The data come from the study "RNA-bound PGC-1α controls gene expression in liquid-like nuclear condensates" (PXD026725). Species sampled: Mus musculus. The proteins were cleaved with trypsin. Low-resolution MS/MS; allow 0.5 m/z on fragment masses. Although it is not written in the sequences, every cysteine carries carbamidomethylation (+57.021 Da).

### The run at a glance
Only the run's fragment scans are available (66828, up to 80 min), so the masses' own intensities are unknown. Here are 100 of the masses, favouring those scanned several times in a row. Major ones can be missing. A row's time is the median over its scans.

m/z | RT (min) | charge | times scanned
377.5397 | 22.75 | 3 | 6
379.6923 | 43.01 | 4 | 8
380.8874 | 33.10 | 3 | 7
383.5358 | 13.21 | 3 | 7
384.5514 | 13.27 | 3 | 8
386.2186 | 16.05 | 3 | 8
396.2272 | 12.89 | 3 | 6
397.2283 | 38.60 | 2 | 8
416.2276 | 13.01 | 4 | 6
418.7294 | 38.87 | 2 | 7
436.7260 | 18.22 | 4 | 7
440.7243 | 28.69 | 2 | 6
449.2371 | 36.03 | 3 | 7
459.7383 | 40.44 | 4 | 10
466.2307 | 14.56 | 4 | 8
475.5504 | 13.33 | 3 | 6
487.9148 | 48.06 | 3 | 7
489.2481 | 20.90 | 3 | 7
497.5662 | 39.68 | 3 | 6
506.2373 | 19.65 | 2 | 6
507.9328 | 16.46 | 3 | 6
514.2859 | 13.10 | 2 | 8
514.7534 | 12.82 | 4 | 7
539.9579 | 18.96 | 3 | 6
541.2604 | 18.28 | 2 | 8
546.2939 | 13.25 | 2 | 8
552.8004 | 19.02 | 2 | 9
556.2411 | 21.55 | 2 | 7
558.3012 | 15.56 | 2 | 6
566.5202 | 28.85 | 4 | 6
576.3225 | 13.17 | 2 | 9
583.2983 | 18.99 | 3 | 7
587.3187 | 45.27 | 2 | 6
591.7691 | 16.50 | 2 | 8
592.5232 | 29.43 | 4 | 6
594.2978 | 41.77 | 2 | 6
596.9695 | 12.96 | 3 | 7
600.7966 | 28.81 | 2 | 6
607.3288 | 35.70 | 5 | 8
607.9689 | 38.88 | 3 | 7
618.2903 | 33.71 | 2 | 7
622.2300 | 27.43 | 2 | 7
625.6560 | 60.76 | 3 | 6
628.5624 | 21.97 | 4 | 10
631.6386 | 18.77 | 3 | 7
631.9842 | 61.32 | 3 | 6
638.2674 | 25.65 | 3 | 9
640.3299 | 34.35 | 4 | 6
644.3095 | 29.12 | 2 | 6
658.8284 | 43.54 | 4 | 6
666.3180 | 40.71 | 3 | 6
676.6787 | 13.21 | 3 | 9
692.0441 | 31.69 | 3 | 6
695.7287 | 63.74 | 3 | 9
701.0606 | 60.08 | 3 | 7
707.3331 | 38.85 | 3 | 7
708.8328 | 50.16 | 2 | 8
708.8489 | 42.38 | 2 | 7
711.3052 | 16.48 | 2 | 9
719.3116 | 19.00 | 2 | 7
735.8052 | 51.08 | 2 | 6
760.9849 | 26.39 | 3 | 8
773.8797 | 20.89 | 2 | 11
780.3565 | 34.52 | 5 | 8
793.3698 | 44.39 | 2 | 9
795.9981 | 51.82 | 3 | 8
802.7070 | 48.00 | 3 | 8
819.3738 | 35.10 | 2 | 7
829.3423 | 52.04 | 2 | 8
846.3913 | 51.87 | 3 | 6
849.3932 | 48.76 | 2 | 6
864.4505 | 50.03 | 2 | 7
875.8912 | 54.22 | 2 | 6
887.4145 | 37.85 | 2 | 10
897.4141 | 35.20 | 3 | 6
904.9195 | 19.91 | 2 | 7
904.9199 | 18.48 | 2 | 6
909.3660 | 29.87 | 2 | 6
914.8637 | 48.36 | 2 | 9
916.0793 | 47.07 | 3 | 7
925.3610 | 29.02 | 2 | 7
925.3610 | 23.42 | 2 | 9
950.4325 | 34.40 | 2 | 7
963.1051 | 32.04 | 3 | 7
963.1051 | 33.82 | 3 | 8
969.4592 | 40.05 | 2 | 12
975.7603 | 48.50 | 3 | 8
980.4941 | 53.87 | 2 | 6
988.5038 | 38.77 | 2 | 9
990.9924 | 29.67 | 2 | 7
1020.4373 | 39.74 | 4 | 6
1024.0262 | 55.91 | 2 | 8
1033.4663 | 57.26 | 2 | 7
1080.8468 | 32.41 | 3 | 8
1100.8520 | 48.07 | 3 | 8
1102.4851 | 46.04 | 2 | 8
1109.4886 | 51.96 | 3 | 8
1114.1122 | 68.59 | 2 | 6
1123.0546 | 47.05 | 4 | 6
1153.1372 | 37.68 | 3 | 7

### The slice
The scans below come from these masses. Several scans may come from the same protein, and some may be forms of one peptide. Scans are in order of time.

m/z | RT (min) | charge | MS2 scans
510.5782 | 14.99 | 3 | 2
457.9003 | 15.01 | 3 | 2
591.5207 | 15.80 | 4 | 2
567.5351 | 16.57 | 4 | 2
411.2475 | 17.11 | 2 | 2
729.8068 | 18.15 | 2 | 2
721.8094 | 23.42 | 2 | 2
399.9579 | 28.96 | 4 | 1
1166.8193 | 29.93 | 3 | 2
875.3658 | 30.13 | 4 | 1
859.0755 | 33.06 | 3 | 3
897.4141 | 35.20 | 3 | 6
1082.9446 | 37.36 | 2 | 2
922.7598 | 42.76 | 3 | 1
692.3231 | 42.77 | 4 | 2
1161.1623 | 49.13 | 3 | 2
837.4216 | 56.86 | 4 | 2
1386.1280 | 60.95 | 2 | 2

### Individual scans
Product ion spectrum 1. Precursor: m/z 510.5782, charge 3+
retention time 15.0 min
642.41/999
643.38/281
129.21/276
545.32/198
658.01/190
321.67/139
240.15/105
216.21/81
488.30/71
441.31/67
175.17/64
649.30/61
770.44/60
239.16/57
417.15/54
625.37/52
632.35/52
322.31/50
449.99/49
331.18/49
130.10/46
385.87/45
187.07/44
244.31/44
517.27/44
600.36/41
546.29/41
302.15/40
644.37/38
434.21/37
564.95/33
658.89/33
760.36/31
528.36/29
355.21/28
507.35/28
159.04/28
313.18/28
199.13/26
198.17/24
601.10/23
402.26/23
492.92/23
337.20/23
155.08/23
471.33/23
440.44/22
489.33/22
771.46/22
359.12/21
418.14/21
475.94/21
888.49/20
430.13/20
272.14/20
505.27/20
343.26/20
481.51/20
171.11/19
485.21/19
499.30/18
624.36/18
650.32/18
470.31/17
Matched peaks:
  175.17 y1 +R
  488.30 y4 +PSE
  545.32 y5 +G
  642.41 y6 +P
  321.67 y6++
  770.44 y7 +K
  385.87 y7++
  449.99 y8++ +Q
  507.35 y9++ +D
  564.95 y10++ +D
  600.36 y11++ +A
  658.01 y12++ +D
  216.21 b2 +SK
  331.18 b3 +D
  402.26 b4 +A
  517.27 b5 +D
  632.35 b6 +D
  760.36 b7 +Q
  888.49 b8 +K
  625.37 y6-NH3
  198.17 b2-H2O
  199.13 b2-NH3
  313.18 b3-H2O
  489.33 y4 iso1
  546.29 y5 iso1
  643.38 y6 iso1
  771.46 y7 iso1
Best candidate: SKDADDQKPGPSER
Probability correct: 0.99
Competing matches: none
From: Scaffold attachment factor B1 (Safb, D3YXK2)

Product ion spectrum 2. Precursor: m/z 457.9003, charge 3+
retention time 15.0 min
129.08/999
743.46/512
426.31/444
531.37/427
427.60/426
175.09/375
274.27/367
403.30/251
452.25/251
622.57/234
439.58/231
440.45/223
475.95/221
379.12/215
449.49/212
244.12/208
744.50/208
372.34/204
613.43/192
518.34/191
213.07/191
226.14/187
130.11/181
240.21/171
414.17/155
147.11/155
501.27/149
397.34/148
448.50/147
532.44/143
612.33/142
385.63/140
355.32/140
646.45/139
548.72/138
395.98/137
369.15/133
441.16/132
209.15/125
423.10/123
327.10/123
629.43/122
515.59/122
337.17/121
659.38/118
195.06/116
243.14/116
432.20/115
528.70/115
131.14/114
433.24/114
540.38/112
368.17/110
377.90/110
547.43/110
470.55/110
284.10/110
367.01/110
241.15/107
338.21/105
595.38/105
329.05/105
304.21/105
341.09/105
Matched peaks:
  175.09 y1 +R
  274.27 y2 +V
  403.30 y3 +E
  531.37 y4 +K
  646.45 y5 +D
  743.46 y6 +P
  622.57 y10++
  501.27 b4
  629.43 b5 +Q
  240.21 b2-H2O
  372.34 y6++ or y9+++
  532.44 y4 iso1
  744.50 y6 iso1
Best candidate: KEENQPDKEVR
Probability correct: 0.99
Competing matches: none
From: Leiomodin-1 (Lmod1, Q8BVA4)

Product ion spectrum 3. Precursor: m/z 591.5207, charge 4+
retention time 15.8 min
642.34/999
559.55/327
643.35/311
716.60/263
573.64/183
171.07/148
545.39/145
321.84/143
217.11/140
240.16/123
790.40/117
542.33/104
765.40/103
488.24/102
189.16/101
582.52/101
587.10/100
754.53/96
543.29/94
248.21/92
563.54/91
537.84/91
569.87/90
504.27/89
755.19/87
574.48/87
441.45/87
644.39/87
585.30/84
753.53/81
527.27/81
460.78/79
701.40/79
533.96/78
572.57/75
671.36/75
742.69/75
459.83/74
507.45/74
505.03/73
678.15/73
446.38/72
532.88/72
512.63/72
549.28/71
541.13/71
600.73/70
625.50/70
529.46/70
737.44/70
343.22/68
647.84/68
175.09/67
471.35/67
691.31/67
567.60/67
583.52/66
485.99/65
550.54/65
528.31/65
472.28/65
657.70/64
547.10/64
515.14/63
Relative to scan 1, the neutral mass is about 833.34 Da heavier. The peaks in common include that scan's y1, y4, y5, y6 and y6++.
Matched peaks:
  175.09 y1 +R
  488.24 y4 +PSE
  545.39 y5 +G
  642.34 y6 +P
  321.84 y6++
  765.40 y14++
  716.60 y20+++
  217.11 b2 +TD
  527.27 y5-H2O
  189.16 a2
  587.10 p-H2O++++
  643.35 y6 iso1
Best candidate: TDDGSTEKSKDADDQKPGPSER
Probability correct: 0.99
Competing matches: none
From: Scaffold attachment factor B1 (Safb, D3YXK2)

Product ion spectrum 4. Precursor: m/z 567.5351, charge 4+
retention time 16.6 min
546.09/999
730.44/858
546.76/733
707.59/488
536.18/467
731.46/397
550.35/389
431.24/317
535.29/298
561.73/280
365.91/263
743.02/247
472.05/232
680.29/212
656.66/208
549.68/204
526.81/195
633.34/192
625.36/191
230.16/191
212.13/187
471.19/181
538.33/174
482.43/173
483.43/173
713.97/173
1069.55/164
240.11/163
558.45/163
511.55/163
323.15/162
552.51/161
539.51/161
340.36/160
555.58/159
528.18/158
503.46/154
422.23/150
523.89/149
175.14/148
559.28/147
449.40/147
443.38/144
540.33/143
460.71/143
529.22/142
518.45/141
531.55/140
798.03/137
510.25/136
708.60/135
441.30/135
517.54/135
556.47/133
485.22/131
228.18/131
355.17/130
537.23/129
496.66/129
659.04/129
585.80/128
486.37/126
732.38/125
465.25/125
Matched peaks:
  175.14 y1 +R
  431.24 y4 +GQA
  546.09 y5 +D
  633.34 y6 +S
  730.44 y7 +P
  365.91 y7++
  1069.55 y10 +PNK
  535.29 y10++
  659.04 y12++ +SC
  707.59 y13++ +P
  743.02 y14++ +A
  680.29 y19+++
  230.16 b2 +TK
  228.18 y2-H2O
  212.13 b2-H2O
  510.25 b5-NH3
  731.46 y7 iso1
Best candidate: TKAPEKQAPSCPNKPSDGQAR
Probability correct: 0.99
Competing matches: none
From: Leiomodin-1 (Lmod1, Q8BVA4)

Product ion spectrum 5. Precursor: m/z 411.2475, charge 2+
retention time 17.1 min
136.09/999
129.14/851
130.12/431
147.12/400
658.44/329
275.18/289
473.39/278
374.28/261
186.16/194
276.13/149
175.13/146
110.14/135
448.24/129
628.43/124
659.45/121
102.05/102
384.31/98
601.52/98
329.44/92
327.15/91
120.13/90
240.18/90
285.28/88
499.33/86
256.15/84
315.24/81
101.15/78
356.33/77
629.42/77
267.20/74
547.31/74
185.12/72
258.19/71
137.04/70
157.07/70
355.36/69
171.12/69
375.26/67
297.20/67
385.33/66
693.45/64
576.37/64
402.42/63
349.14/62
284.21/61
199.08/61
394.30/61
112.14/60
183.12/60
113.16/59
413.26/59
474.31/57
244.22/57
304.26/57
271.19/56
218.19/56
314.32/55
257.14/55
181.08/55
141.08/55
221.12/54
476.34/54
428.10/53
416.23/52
Matched peaks:
  147.12 y1 +K
  218.19 y2 +A
  275.18 y3 +G
  374.28 y4 +V
  473.39 y5 +V
  601.52 y6 +K
  658.44 y7 +G
  221.12 b2 +YG
  349.14 b3 +K
  448.24 b4 +V
  547.31 b5 +V
  129.14 y1-H2O
  258.19 y3-NH3
  576.37 a6
  375.26 y4 iso1
  474.31 y5 iso1
  659.45 y7 iso1
Best candidate: YGKVVGAK
Probability correct: 0.99
Competing matches: none
From: Scaffold attachment factor B1 (Safb, D3YXK2)

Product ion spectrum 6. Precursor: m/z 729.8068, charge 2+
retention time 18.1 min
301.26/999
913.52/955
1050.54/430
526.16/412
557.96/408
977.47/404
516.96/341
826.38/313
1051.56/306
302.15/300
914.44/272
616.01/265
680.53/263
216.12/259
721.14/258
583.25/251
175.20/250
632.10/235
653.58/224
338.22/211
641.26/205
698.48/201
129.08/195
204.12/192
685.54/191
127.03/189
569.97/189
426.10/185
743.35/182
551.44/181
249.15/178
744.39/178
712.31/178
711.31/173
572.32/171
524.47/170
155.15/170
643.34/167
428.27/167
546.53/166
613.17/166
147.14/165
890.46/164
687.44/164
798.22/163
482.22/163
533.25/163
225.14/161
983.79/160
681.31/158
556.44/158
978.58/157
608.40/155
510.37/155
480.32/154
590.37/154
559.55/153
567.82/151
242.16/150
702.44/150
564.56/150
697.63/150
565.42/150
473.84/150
Matched peaks:
  175.20 y1 +R
  338.22 y2 +Y
  743.35 y5 +NYQ
  890.46 y6 +M[Oxidation]
  977.47 y7 +S
  557.96 y8++ +H
  216.12 b2 +NT
  482.22 b4 +EH
  721.14 p-H2O++
  978.58 y7 iso1
Best candidate: NTEHSM[Oxidation]NYQYR
Probability correct: 0.99
Competing matches: none
From: Interleukin enhancer-binding factor 3 (Ilf3, Q9Z1X4)

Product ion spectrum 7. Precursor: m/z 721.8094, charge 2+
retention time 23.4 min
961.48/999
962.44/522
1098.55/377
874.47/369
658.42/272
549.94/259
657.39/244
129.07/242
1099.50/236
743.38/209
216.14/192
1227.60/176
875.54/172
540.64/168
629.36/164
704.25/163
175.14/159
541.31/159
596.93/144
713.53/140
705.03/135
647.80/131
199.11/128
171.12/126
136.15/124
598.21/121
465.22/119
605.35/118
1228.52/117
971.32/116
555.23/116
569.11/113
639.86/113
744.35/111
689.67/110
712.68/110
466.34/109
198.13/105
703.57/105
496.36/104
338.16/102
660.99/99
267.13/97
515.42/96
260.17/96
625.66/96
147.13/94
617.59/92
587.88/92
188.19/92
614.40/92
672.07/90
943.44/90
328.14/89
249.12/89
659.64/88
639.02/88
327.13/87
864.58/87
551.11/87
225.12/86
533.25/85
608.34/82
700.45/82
Compared with scan 6, the neutral mass is about 15.99 Da lighter. Recurring here: scan 6's b2, y1, y2 and y5. Moved by the same mass, divided by the ion's charge: scan 6's y6 to 874.47, y7 to 961.48, y8++ to 549.94.
Matched peaks:
  175.14 y1 +R
  338.16 y2 +Y
  466.34 y3 +Q
  629.36 y4 +Y
  743.38 y5 +N
  874.47 y6 +M
  961.48 y7 +S
  1098.55 y8 +H
  549.94 y8++
  1227.60 y9 +E
  614.40 y9++
  216.14 b2 +NT
  700.45 b6
  943.44 y7-H2O
  198.13 b2-H2O
  199.11 b2-NH3
  327.13 b3-H2O
  328.14 b3-NH3
  465.22 b4-NH3
  188.19 a2
  136.15 immonium Y
  744.35 y5 iso1
  875.54 y6 iso1
  962.44 y7 iso1
  1099.50 y8 iso1
  1228.52 y9 iso1
Best candidate: NTEHSMNYQYR
Probability correct: 0.99
Competing matches: none
From: Interleukin enhancer-binding factor 3 (Ilf3, Q9Z1X4)

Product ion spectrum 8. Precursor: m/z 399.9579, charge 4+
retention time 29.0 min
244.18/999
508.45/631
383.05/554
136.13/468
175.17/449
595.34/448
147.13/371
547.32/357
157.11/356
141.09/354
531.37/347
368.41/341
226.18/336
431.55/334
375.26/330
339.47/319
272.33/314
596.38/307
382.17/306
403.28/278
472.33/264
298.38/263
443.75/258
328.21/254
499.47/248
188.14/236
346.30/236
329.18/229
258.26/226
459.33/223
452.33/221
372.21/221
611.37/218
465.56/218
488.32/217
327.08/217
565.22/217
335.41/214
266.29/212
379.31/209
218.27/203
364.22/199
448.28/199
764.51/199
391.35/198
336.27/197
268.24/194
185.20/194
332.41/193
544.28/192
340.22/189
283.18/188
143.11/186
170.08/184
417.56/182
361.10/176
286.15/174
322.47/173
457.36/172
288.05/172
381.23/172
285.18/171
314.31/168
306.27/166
Matched peaks:
  147.13 y1 +K
  218.27 y2 +A
  346.30 y3 +Q
  459.33 y4 +L
  764.51 y7 +PAH
  383.05 y7++
  431.55 y8++ +P
  452.33 b3 +CKY
  136.13 immonium Y
Best candidate: CKYFHPPAHLQAK
Probability correct: 0.99
Competing matches: none
From: Muscleblind-like protein 1 (Mbnl1, Q9JKP5) (or a close relative)

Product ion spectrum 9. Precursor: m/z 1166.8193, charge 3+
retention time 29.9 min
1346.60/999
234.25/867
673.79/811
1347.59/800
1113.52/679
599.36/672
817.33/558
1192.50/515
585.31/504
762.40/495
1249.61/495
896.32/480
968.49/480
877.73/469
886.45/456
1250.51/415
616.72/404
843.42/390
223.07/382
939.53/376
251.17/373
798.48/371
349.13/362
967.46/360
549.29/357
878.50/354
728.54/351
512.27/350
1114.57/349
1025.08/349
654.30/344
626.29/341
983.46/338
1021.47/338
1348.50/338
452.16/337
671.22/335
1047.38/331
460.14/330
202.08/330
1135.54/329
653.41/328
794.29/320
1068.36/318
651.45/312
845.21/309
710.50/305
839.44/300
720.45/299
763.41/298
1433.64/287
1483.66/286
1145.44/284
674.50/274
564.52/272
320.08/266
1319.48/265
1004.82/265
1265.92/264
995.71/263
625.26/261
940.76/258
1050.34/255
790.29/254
Matched peaks:
  234.25 y2 +SK
  349.13 y3 +D
  512.27 y4 +Y
  599.36 y5 +S
  762.40 y6 +Y
  1021.47 y9 +GSD
  1135.54 y11 +GG
  1192.50 y12 +G
  1249.61 y13 +G
  625.26 y13++
  1346.60 y14 +P
  1433.64 y15 +S
  728.54 b7
  653.41 b6-H2O
  763.41 y6 iso1
  1250.51 y13 iso1
  1347.59 y14 iso1
Best candidate: QKGYGHGQGSYSSYSNSYNSPGGGGGSDYSYDSK
Probability correct: 0.90
Competing matches: none
From: Interleukin enhancer-binding factor 3 (Ilf3, Q9Z1X4)

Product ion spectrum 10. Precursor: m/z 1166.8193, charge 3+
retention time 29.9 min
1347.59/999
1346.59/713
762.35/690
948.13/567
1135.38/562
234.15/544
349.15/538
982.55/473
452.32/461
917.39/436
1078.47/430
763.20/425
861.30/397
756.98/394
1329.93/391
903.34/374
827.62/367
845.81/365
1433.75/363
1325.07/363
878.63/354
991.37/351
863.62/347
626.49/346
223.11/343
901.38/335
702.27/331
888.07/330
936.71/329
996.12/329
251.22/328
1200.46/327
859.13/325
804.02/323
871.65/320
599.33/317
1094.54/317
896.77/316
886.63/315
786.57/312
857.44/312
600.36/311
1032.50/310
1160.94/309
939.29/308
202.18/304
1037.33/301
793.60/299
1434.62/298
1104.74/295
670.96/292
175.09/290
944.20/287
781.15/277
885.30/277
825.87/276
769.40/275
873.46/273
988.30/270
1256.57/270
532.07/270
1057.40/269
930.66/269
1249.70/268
Same precursor as scan 9 and at about the same time. Shared peaks include that scan's y2, y3, y5, y6, y11, y14 and y15.
Matched peaks:
  234.15 y2 +SK
  349.15 y3 +D
  175.09 y3++
  599.33 y5 +SY
  762.35 y6 +Y
  1078.47 y10
  1135.38 y11 +G
  1346.59 y14 +PGG
  1433.75 y15 +S
  845.81 b26+++
  1249.70 y13 or y24++
  1160.94 p-H2O+++
  763.20 y6 iso1
  1434.62 y15 iso1
Best candidate: QKGYGHGQGSYSSYSNSYNSPGGGGGSDYSYDSK
Probability correct: 0.90
Competing matches: none
From: Interleukin enhancer-binding factor 3 (Ilf3, Q9Z1X4)

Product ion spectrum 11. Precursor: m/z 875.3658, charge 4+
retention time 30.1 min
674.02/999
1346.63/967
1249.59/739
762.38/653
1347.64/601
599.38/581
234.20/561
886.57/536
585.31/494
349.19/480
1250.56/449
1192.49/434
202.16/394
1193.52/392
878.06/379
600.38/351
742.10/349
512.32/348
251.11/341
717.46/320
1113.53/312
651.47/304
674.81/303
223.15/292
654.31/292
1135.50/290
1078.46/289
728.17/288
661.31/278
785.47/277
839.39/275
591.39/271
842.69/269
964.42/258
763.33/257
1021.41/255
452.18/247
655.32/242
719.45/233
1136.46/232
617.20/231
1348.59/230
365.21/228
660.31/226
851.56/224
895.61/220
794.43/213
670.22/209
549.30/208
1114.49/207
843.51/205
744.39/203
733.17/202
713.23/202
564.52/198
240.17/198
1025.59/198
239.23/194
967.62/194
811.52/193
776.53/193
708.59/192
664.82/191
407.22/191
The same neutral mass as scan 9, at another charge and at about the same time. Shared peaks include scan 9's y4, y5, y6, y9, y11, y12, y13 and y14.
Matched peaks:
  234.20 y2 +SK
  349.19 y3 +D
  512.32 y4 +Y
  599.38 y5 +S
  762.38 y6 +Y
  964.42 y8 +SD
  1021.41 y9 +G
  1078.46 y10 +G
  1135.50 y11 +G
  1192.49 y12 +G
  1249.59 y13 +G
  1346.63 y14 +P
  674.02 y14++
  717.46 y15++ +S
  794.43 b15++
  851.56 b16++ +N
  651.47 b18+++ +SY
  744.39 y6-H2O
  240.17 b2-NH3
  654.31 b6-NH3
  839.39 b8-NH3
  239.23 b2-H2O or b4++
  967.62 b18-H2O++ or b29+++
  763.33 y6 iso1
  1136.46 y11 iso1
  1193.52 y12 iso1
  1347.64 y14 iso1
Best candidate: QKGYGHGQGSYSSYSNSYNSPGGGGGSDYSYDSK
Probability correct: 0.99
Competing matches: none
From: Interleukin enhancer-binding factor 3 (Ilf3, Q9Z1X4)

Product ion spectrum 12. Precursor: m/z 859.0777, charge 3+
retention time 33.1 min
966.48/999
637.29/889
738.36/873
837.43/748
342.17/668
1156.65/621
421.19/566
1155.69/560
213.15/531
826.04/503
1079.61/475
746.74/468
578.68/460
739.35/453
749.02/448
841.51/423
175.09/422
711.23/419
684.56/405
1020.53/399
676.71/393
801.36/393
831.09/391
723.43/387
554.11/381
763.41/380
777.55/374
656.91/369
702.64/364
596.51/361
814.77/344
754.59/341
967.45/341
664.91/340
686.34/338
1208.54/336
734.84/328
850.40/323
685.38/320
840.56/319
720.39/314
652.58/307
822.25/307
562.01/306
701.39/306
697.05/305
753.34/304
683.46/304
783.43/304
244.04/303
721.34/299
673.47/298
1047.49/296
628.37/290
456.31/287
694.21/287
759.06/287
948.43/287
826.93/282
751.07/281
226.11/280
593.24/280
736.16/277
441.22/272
Matched peaks:
  421.19 y3 +CNK
  637.29 y5 +SE
  738.36 y6 +T
  837.43 y7 +V
  966.48 y8 +E
  1079.61 y9 +I
  1208.54 y10 +E
  711.23 y12++ +PD
  441.22 b4
  683.46 b6 +IE
  1155.69 b11
  578.68 b11++
  684.56 b13++ +PD
  749.02 b14++ +E
  948.43 y8-H2O
  759.06 y13-H2O++
  739.35 y6 iso1
  967.45 y8 iso1
Best candidate: LKKAIEDEGGNPDEIEVTSECNK
Probability correct: 0.99
Competing matches: none
From: Scaffold attachment factor B1 (Safb, D3YXK2)

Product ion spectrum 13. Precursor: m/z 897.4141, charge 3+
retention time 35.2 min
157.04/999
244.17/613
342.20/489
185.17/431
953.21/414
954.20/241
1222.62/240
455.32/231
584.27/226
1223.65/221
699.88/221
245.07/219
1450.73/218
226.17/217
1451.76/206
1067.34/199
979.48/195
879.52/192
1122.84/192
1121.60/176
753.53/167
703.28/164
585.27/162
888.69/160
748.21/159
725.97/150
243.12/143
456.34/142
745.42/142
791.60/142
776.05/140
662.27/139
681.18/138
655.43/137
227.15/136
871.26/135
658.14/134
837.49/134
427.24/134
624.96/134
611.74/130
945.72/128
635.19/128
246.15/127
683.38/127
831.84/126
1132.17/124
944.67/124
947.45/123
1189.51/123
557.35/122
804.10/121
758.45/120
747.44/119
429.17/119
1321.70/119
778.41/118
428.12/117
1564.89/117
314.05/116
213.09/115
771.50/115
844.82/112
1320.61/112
Matched peaks:
  244.17 y2 +PK
  745.42 y6
  1121.60 y9 +SEC
  1222.62 y10 +T
  1321.70 y11 +V
  1450.73 y12 +E
  953.21 y16++
  1067.34 y19++ +GGN
  1189.51 y21++ +DE
  185.17 b2 +AI
  314.05 b3 +E
  429.17 b4 +D
  226.17 y2-H2O
  157.04 a2
  611.74 b12-H2O++ or y10++
  725.97 y12++ or b14-H2O++
  1223.65 y10 iso1
  1451.76 y12 iso1
Best candidate: AIEDEGGNPDEIEVTSECNKKMPK
Probability correct: 0.90
Competing matches: none
From: Scaffold attachment factor B1 (Safb, D3YXK2)

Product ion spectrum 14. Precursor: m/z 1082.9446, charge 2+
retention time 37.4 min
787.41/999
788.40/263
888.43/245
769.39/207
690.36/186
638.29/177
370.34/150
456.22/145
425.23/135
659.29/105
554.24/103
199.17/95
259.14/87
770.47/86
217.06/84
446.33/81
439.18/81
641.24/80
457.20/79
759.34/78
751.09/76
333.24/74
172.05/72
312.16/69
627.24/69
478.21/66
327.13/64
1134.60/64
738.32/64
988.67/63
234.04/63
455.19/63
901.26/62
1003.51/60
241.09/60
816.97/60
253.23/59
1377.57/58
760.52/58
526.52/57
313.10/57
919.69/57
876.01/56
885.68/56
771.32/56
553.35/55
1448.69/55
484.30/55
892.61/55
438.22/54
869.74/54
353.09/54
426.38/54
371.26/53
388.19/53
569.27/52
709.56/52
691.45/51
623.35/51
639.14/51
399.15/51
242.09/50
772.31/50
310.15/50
Matched peaks:
  234.04 y2 +SK
  478.21 y4 +DE
  690.36 y6 +PD
  787.41 y7 +P
  888.43 y8 +T
  1003.51 y9 +D
  1377.57 y12 +ENM
  1448.69 y13 +A
  172.05 b2 +GN
  259.14 b3 +S
  388.19 b4 +E
  788.40 b8
  769.39 y7-H2O
  241.09 b3-H2O
  484.30 b5-NH3
  691.45 y6 iso1
Best candidate: GNSELSEAENMDTPPDDESK
Probability correct: 0.99
Competing matches: none
From: Interleukin enhancer-binding factor 3 (Ilf3, Q9Z1X4)

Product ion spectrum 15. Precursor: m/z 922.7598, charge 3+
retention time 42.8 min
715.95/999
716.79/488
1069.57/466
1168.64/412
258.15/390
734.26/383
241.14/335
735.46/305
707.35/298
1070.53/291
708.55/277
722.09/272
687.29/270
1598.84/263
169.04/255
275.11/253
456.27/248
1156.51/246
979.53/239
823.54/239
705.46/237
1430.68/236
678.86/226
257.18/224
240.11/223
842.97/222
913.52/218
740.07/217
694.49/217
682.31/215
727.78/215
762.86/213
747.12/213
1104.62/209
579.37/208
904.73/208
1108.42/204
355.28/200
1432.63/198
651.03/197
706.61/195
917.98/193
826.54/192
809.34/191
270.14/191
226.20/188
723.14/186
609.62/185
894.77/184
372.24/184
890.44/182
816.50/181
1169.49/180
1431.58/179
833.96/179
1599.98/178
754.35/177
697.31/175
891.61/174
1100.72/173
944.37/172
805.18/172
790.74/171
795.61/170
Matched peaks:
  275.11 y2 +QK
  734.26 y7
  979.53 y10 +SSA
  1108.42 y11 +E
  1430.68 y14 +PPK
  715.95 y14++
  1598.84 y16 +PA
  1069.57 b9
  1168.64 b10 +V
  894.77 b16++
  257.18 y2-H2O
  372.24 y3-H2O
  258.15 b2-H2O or y2-NH3
  1070.53 b9 iso1
  1169.49 b10 iso1
  1431.58 y14 iso1
  1599.98 y16 iso1
Best candidate: KFAFDACNDVPAPPKESSASEGADQK
Probability correct: 0.90
Competing matches: none
From: Scaffold attachment factor B1 (Safb, D3YXK2) (or a close relative)

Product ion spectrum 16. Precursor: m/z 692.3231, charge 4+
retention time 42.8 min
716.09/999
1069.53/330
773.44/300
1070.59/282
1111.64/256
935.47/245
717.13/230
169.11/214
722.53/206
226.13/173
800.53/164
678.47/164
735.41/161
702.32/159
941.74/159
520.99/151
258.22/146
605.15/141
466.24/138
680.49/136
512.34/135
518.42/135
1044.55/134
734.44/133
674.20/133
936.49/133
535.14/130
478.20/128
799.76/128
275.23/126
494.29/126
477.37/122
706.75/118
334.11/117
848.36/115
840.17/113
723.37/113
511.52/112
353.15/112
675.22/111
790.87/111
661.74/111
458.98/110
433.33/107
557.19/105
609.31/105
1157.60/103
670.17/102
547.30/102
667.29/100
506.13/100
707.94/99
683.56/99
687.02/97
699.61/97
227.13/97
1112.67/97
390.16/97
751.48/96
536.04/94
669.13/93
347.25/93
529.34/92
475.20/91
Same neutral mass as scan 15, in a different charge state and at about the same time. Shared peaks include scan 15's b9, y2, y7 and y14++.
Matched peaks:
  275.23 y2 +QK
  390.16 y3 +D
  518.42 y5 +GA
  734.44 y7 +SE
  667.29 y13++
  716.09 y14++ +P
  751.48 y15++ +A
  347.25 b3 +KFA
  494.29 b4 +F
  609.31 b5 +D
  680.49 b6 +A
  1069.53 b9 +CND
  669.13 b12++ +VPA
  477.37 b4-NH3
  258.22 b2-H2O or y2-NH3
  1070.59 b9 iso1
Best candidate: KFAFDACNDVPAPPKESSASEGADQK
Probability correct: 0.99
Competing matches: none
From: Scaffold attachment factor B1 (Safb, D3YXK2) (or a close relative)

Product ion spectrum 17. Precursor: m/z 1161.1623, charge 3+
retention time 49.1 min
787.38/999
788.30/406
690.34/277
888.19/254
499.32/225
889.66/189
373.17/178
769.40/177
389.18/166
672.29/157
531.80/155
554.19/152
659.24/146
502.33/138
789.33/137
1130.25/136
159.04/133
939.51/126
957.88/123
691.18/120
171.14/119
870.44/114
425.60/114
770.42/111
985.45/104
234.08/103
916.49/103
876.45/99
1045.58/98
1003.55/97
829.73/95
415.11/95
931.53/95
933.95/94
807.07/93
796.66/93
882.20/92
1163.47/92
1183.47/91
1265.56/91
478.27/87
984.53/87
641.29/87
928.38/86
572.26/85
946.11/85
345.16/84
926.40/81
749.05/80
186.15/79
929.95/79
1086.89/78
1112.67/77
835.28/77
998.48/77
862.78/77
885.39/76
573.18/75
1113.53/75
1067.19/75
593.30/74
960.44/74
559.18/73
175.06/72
Compared with scan 14, this peptide measures about 1316.59 Da heavier. The peaks in common include that scan's y2, y4, y6 and y9.
Matched peaks:
  234.08 y2 +SK
  478.27 y4 +DE
  593.30 y5 +D
  690.34 y6 +P
  1003.55 y9 +DTP
  502.33 y9++
  171.14 b2 +AV
  373.17 b4 +SD
  559.18 b5 +W
  916.49 b8 +IDE
  870.44 y8-H2O
  985.45 y9-H2O
  345.16 y3-H2O or a4
  672.29 b6 or y6-H2O
  769.40 b7-H2O or y7-H2O
  787.38 y7 or b7
  159.04 immonium W
  691.18 y6 iso1
Best candidate: AVSDWIDEQEKGNSELSEAENM[Oxidation]DTPPDDESK
Probability correct: 0.90
Competing matches: none
From: Interleukin enhancer-binding factor 3 (Ilf3, Q9Z1X4)

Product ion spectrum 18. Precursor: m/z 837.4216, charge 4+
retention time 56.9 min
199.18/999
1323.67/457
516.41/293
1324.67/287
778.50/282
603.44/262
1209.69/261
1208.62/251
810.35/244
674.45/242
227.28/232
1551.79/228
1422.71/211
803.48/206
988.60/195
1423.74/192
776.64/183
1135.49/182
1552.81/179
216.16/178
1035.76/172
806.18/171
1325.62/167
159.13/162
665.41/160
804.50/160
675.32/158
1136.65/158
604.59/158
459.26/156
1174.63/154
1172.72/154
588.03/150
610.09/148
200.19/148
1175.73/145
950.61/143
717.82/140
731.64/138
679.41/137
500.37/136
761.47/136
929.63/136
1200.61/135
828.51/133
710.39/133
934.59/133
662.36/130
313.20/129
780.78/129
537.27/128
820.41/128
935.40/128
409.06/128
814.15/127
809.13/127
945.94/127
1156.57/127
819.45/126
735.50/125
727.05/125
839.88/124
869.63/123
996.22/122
Matched peaks:
  459.26 y4
  516.41 y5 +G
  603.44 y6 +S
  674.45 y7 +A
  803.48 y8 +E
  950.61 y9 +F
  1208.62 y12 +GSN
  1323.67 y13 +D
  662.36 y13++
  1422.71 y14 +V
  1551.79 y15 +E
  776.64 y15++
  869.63 y17++ +SV
  227.28 b2 +LI
  679.41 b7-H2O
  778.50 b8-H2O
  199.18 a2
  1324.67 y13 iso1
  1423.74 y14 iso1
  1552.81 y15 iso1
Best candidate: LISQTGPVHAPIFTM[Oxidation]SVEVDGSNFEASGPSKK
Probability correct: 0.90
Competing matches: none
From: Interleukin enhancer-binding factor 3 (Ilf3, Q9Z1X4)

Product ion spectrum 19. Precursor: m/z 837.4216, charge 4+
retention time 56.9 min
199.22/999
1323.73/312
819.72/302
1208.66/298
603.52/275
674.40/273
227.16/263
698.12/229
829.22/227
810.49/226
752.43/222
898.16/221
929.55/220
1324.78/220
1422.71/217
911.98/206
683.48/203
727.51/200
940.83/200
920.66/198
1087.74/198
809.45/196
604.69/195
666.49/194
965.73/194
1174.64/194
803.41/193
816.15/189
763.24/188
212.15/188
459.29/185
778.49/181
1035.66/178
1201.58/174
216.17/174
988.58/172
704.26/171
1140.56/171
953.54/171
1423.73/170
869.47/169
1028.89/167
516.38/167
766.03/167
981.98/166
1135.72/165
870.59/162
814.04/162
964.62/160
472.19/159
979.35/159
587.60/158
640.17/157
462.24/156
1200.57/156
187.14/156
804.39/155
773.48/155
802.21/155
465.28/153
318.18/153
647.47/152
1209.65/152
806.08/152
The same precursor as scan 18 and at about the same time. The peaks in common include that scan's y5, y6, y7, y8, y12, y13, y14 and y17++.
Matched peaks:
  459.29 y4
  516.38 y5 +G
  603.52 y6 +S
  674.40 y7 +A
  803.41 y8 +E
  1208.66 y12
  1323.73 y13 +D
  1422.71 y14 +V
  869.47 y17++ +SVE
  227.16 b2 +LI
  778.49 b8-H2O
  199.22 a2
  1209.65 y12 iso1
  1324.78 y13 iso1
  1423.73 y14 iso1
Best candidate: LISQTGPVHAPIFTM[Oxidation]SVEVDGSNFEASGPSKK
Probability correct: 0.90
Competing matches: none
From: Interleukin enhancer-binding factor 3 (Ilf3, Q9Z1X4)

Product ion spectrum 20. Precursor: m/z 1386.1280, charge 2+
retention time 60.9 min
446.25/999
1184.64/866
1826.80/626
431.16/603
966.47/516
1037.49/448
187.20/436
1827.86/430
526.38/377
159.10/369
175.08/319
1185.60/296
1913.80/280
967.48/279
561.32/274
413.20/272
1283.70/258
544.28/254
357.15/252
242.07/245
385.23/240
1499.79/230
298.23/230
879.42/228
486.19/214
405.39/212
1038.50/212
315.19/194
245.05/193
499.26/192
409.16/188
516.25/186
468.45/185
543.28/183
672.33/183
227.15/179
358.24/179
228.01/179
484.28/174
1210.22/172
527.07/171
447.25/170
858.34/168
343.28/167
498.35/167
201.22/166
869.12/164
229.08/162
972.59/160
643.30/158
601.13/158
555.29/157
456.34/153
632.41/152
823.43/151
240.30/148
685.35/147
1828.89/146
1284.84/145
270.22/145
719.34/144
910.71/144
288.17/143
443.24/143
Matched peaks:
  175.08 y1 +R
  446.25 y4 +ASI
  561.32 y5 +D
  632.41 y6 +A
  719.34 y7 +S
  879.42 y8 +C
  966.47 y9 +S
  1037.49 y10 +A
  1184.64 y11 +F
  1283.70 y12 +V
  1499.79 y14 +DT
  1826.80 y17 +PTE
  1913.80 y18 +S
  187.20 b2 +SV
  431.16 b4 +ED
  544.28 b5 +L
  672.33 b6 +Q
  858.34 b7 +W
  270.22 y2-H2O
  357.15 y3-H2O
  543.28 y5-H2O
  298.23 b3-H2O
  413.20 b4-H2O
  526.38 b5-H2O
  516.25 a5
  288.17 a3 or y2
  447.25 y4 iso1
  967.48 y9 iso1
  1038.50 y10 iso1
  1185.60 y11 iso1
  1284.84 y12 iso1
  1827.86 y17 iso1
Best candidate: SVEDLQWSPTEDTVFASCSADASIR
Probability correct: 0.99
Competing matches: none
From: Glutamate-rich WD repeat-containing protein 1 (Grwd1, Q810D6)

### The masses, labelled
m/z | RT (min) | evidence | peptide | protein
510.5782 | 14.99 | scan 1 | SKDADDQKPGPSER | Safb
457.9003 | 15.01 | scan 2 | KEENQPDKEVR | Lmod1
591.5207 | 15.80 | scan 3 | TDDGSTEKSKDADDQKPGPSER | Safb
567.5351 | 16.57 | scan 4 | TKAPEKQAPSCPNKPSDGQAR | Lmod1
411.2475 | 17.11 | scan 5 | YGKVVGAK | Safb
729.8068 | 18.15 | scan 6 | NTEHSM[Oxidation]NYQYR | Ilf3
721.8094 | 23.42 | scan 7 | NTEHSMNYQYR | Ilf3
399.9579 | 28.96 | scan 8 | CKYFHPPAHLQAK | Mbnl1 (or a close relative)
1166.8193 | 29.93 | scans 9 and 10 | QKGYGHGQGSYSSYSNSYNSPGGGGGSDYSYDSK | Ilf3
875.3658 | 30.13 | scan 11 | QKGYGHGQGSYSSYSNSYNSPGGGGGSDYSYDSK | Ilf3
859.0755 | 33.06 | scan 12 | LKKAIEDEGGNPDEIEVTSECNK | Safb
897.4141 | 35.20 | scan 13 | AIEDEGGNPDEIEVTSECNKKMPK | Safb
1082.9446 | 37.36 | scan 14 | GNSELSEAENMDTPPDDESK | Ilf3
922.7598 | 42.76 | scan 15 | KFAFDACNDVPAPPKESSASEGADQK | Safb (or a close relative)
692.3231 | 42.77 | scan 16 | KFAFDACNDVPAPPKESSASEGADQK | Safb (or a close relative)
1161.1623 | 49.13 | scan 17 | AVSDWIDEQEKGNSELSEAENM[Oxidation]DTPPDDESK | Ilf3
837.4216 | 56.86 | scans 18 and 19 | LISQTGPVHAPIFTM[Oxidation]SVEVDGSNFEASGPSKK | Ilf3
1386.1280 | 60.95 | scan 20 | SVEDLQWSPTEDTVFASCSADASIR | Grwd1

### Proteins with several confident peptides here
- Scans 1, 3, 5, 12, 13, 15 and 16: 6 peptides of Scaffold attachment factor B1 (Safb, D3YXK2). These scans cover residues 61-87, 378-403, 451-458 and 550-571 of its 937 residues. 1 of the peptides could also come from a close relative.
- Scans 2 and 4: 2 peptides of Leiomodin-1 (Lmod1, Q8BVA4). These scans cover residues 268-278 and 283-303 of its 595 residues.
- Scans 6, 7, 9, 10, 11, 14, 17, 18 and 19: 5 peptides of Interleukin enhancer-binding factor 3 (Ilf3, Q9Z1X4). These scans cover residues 44-74, 420-451, 775-808 and 888-898 of its 898 residues.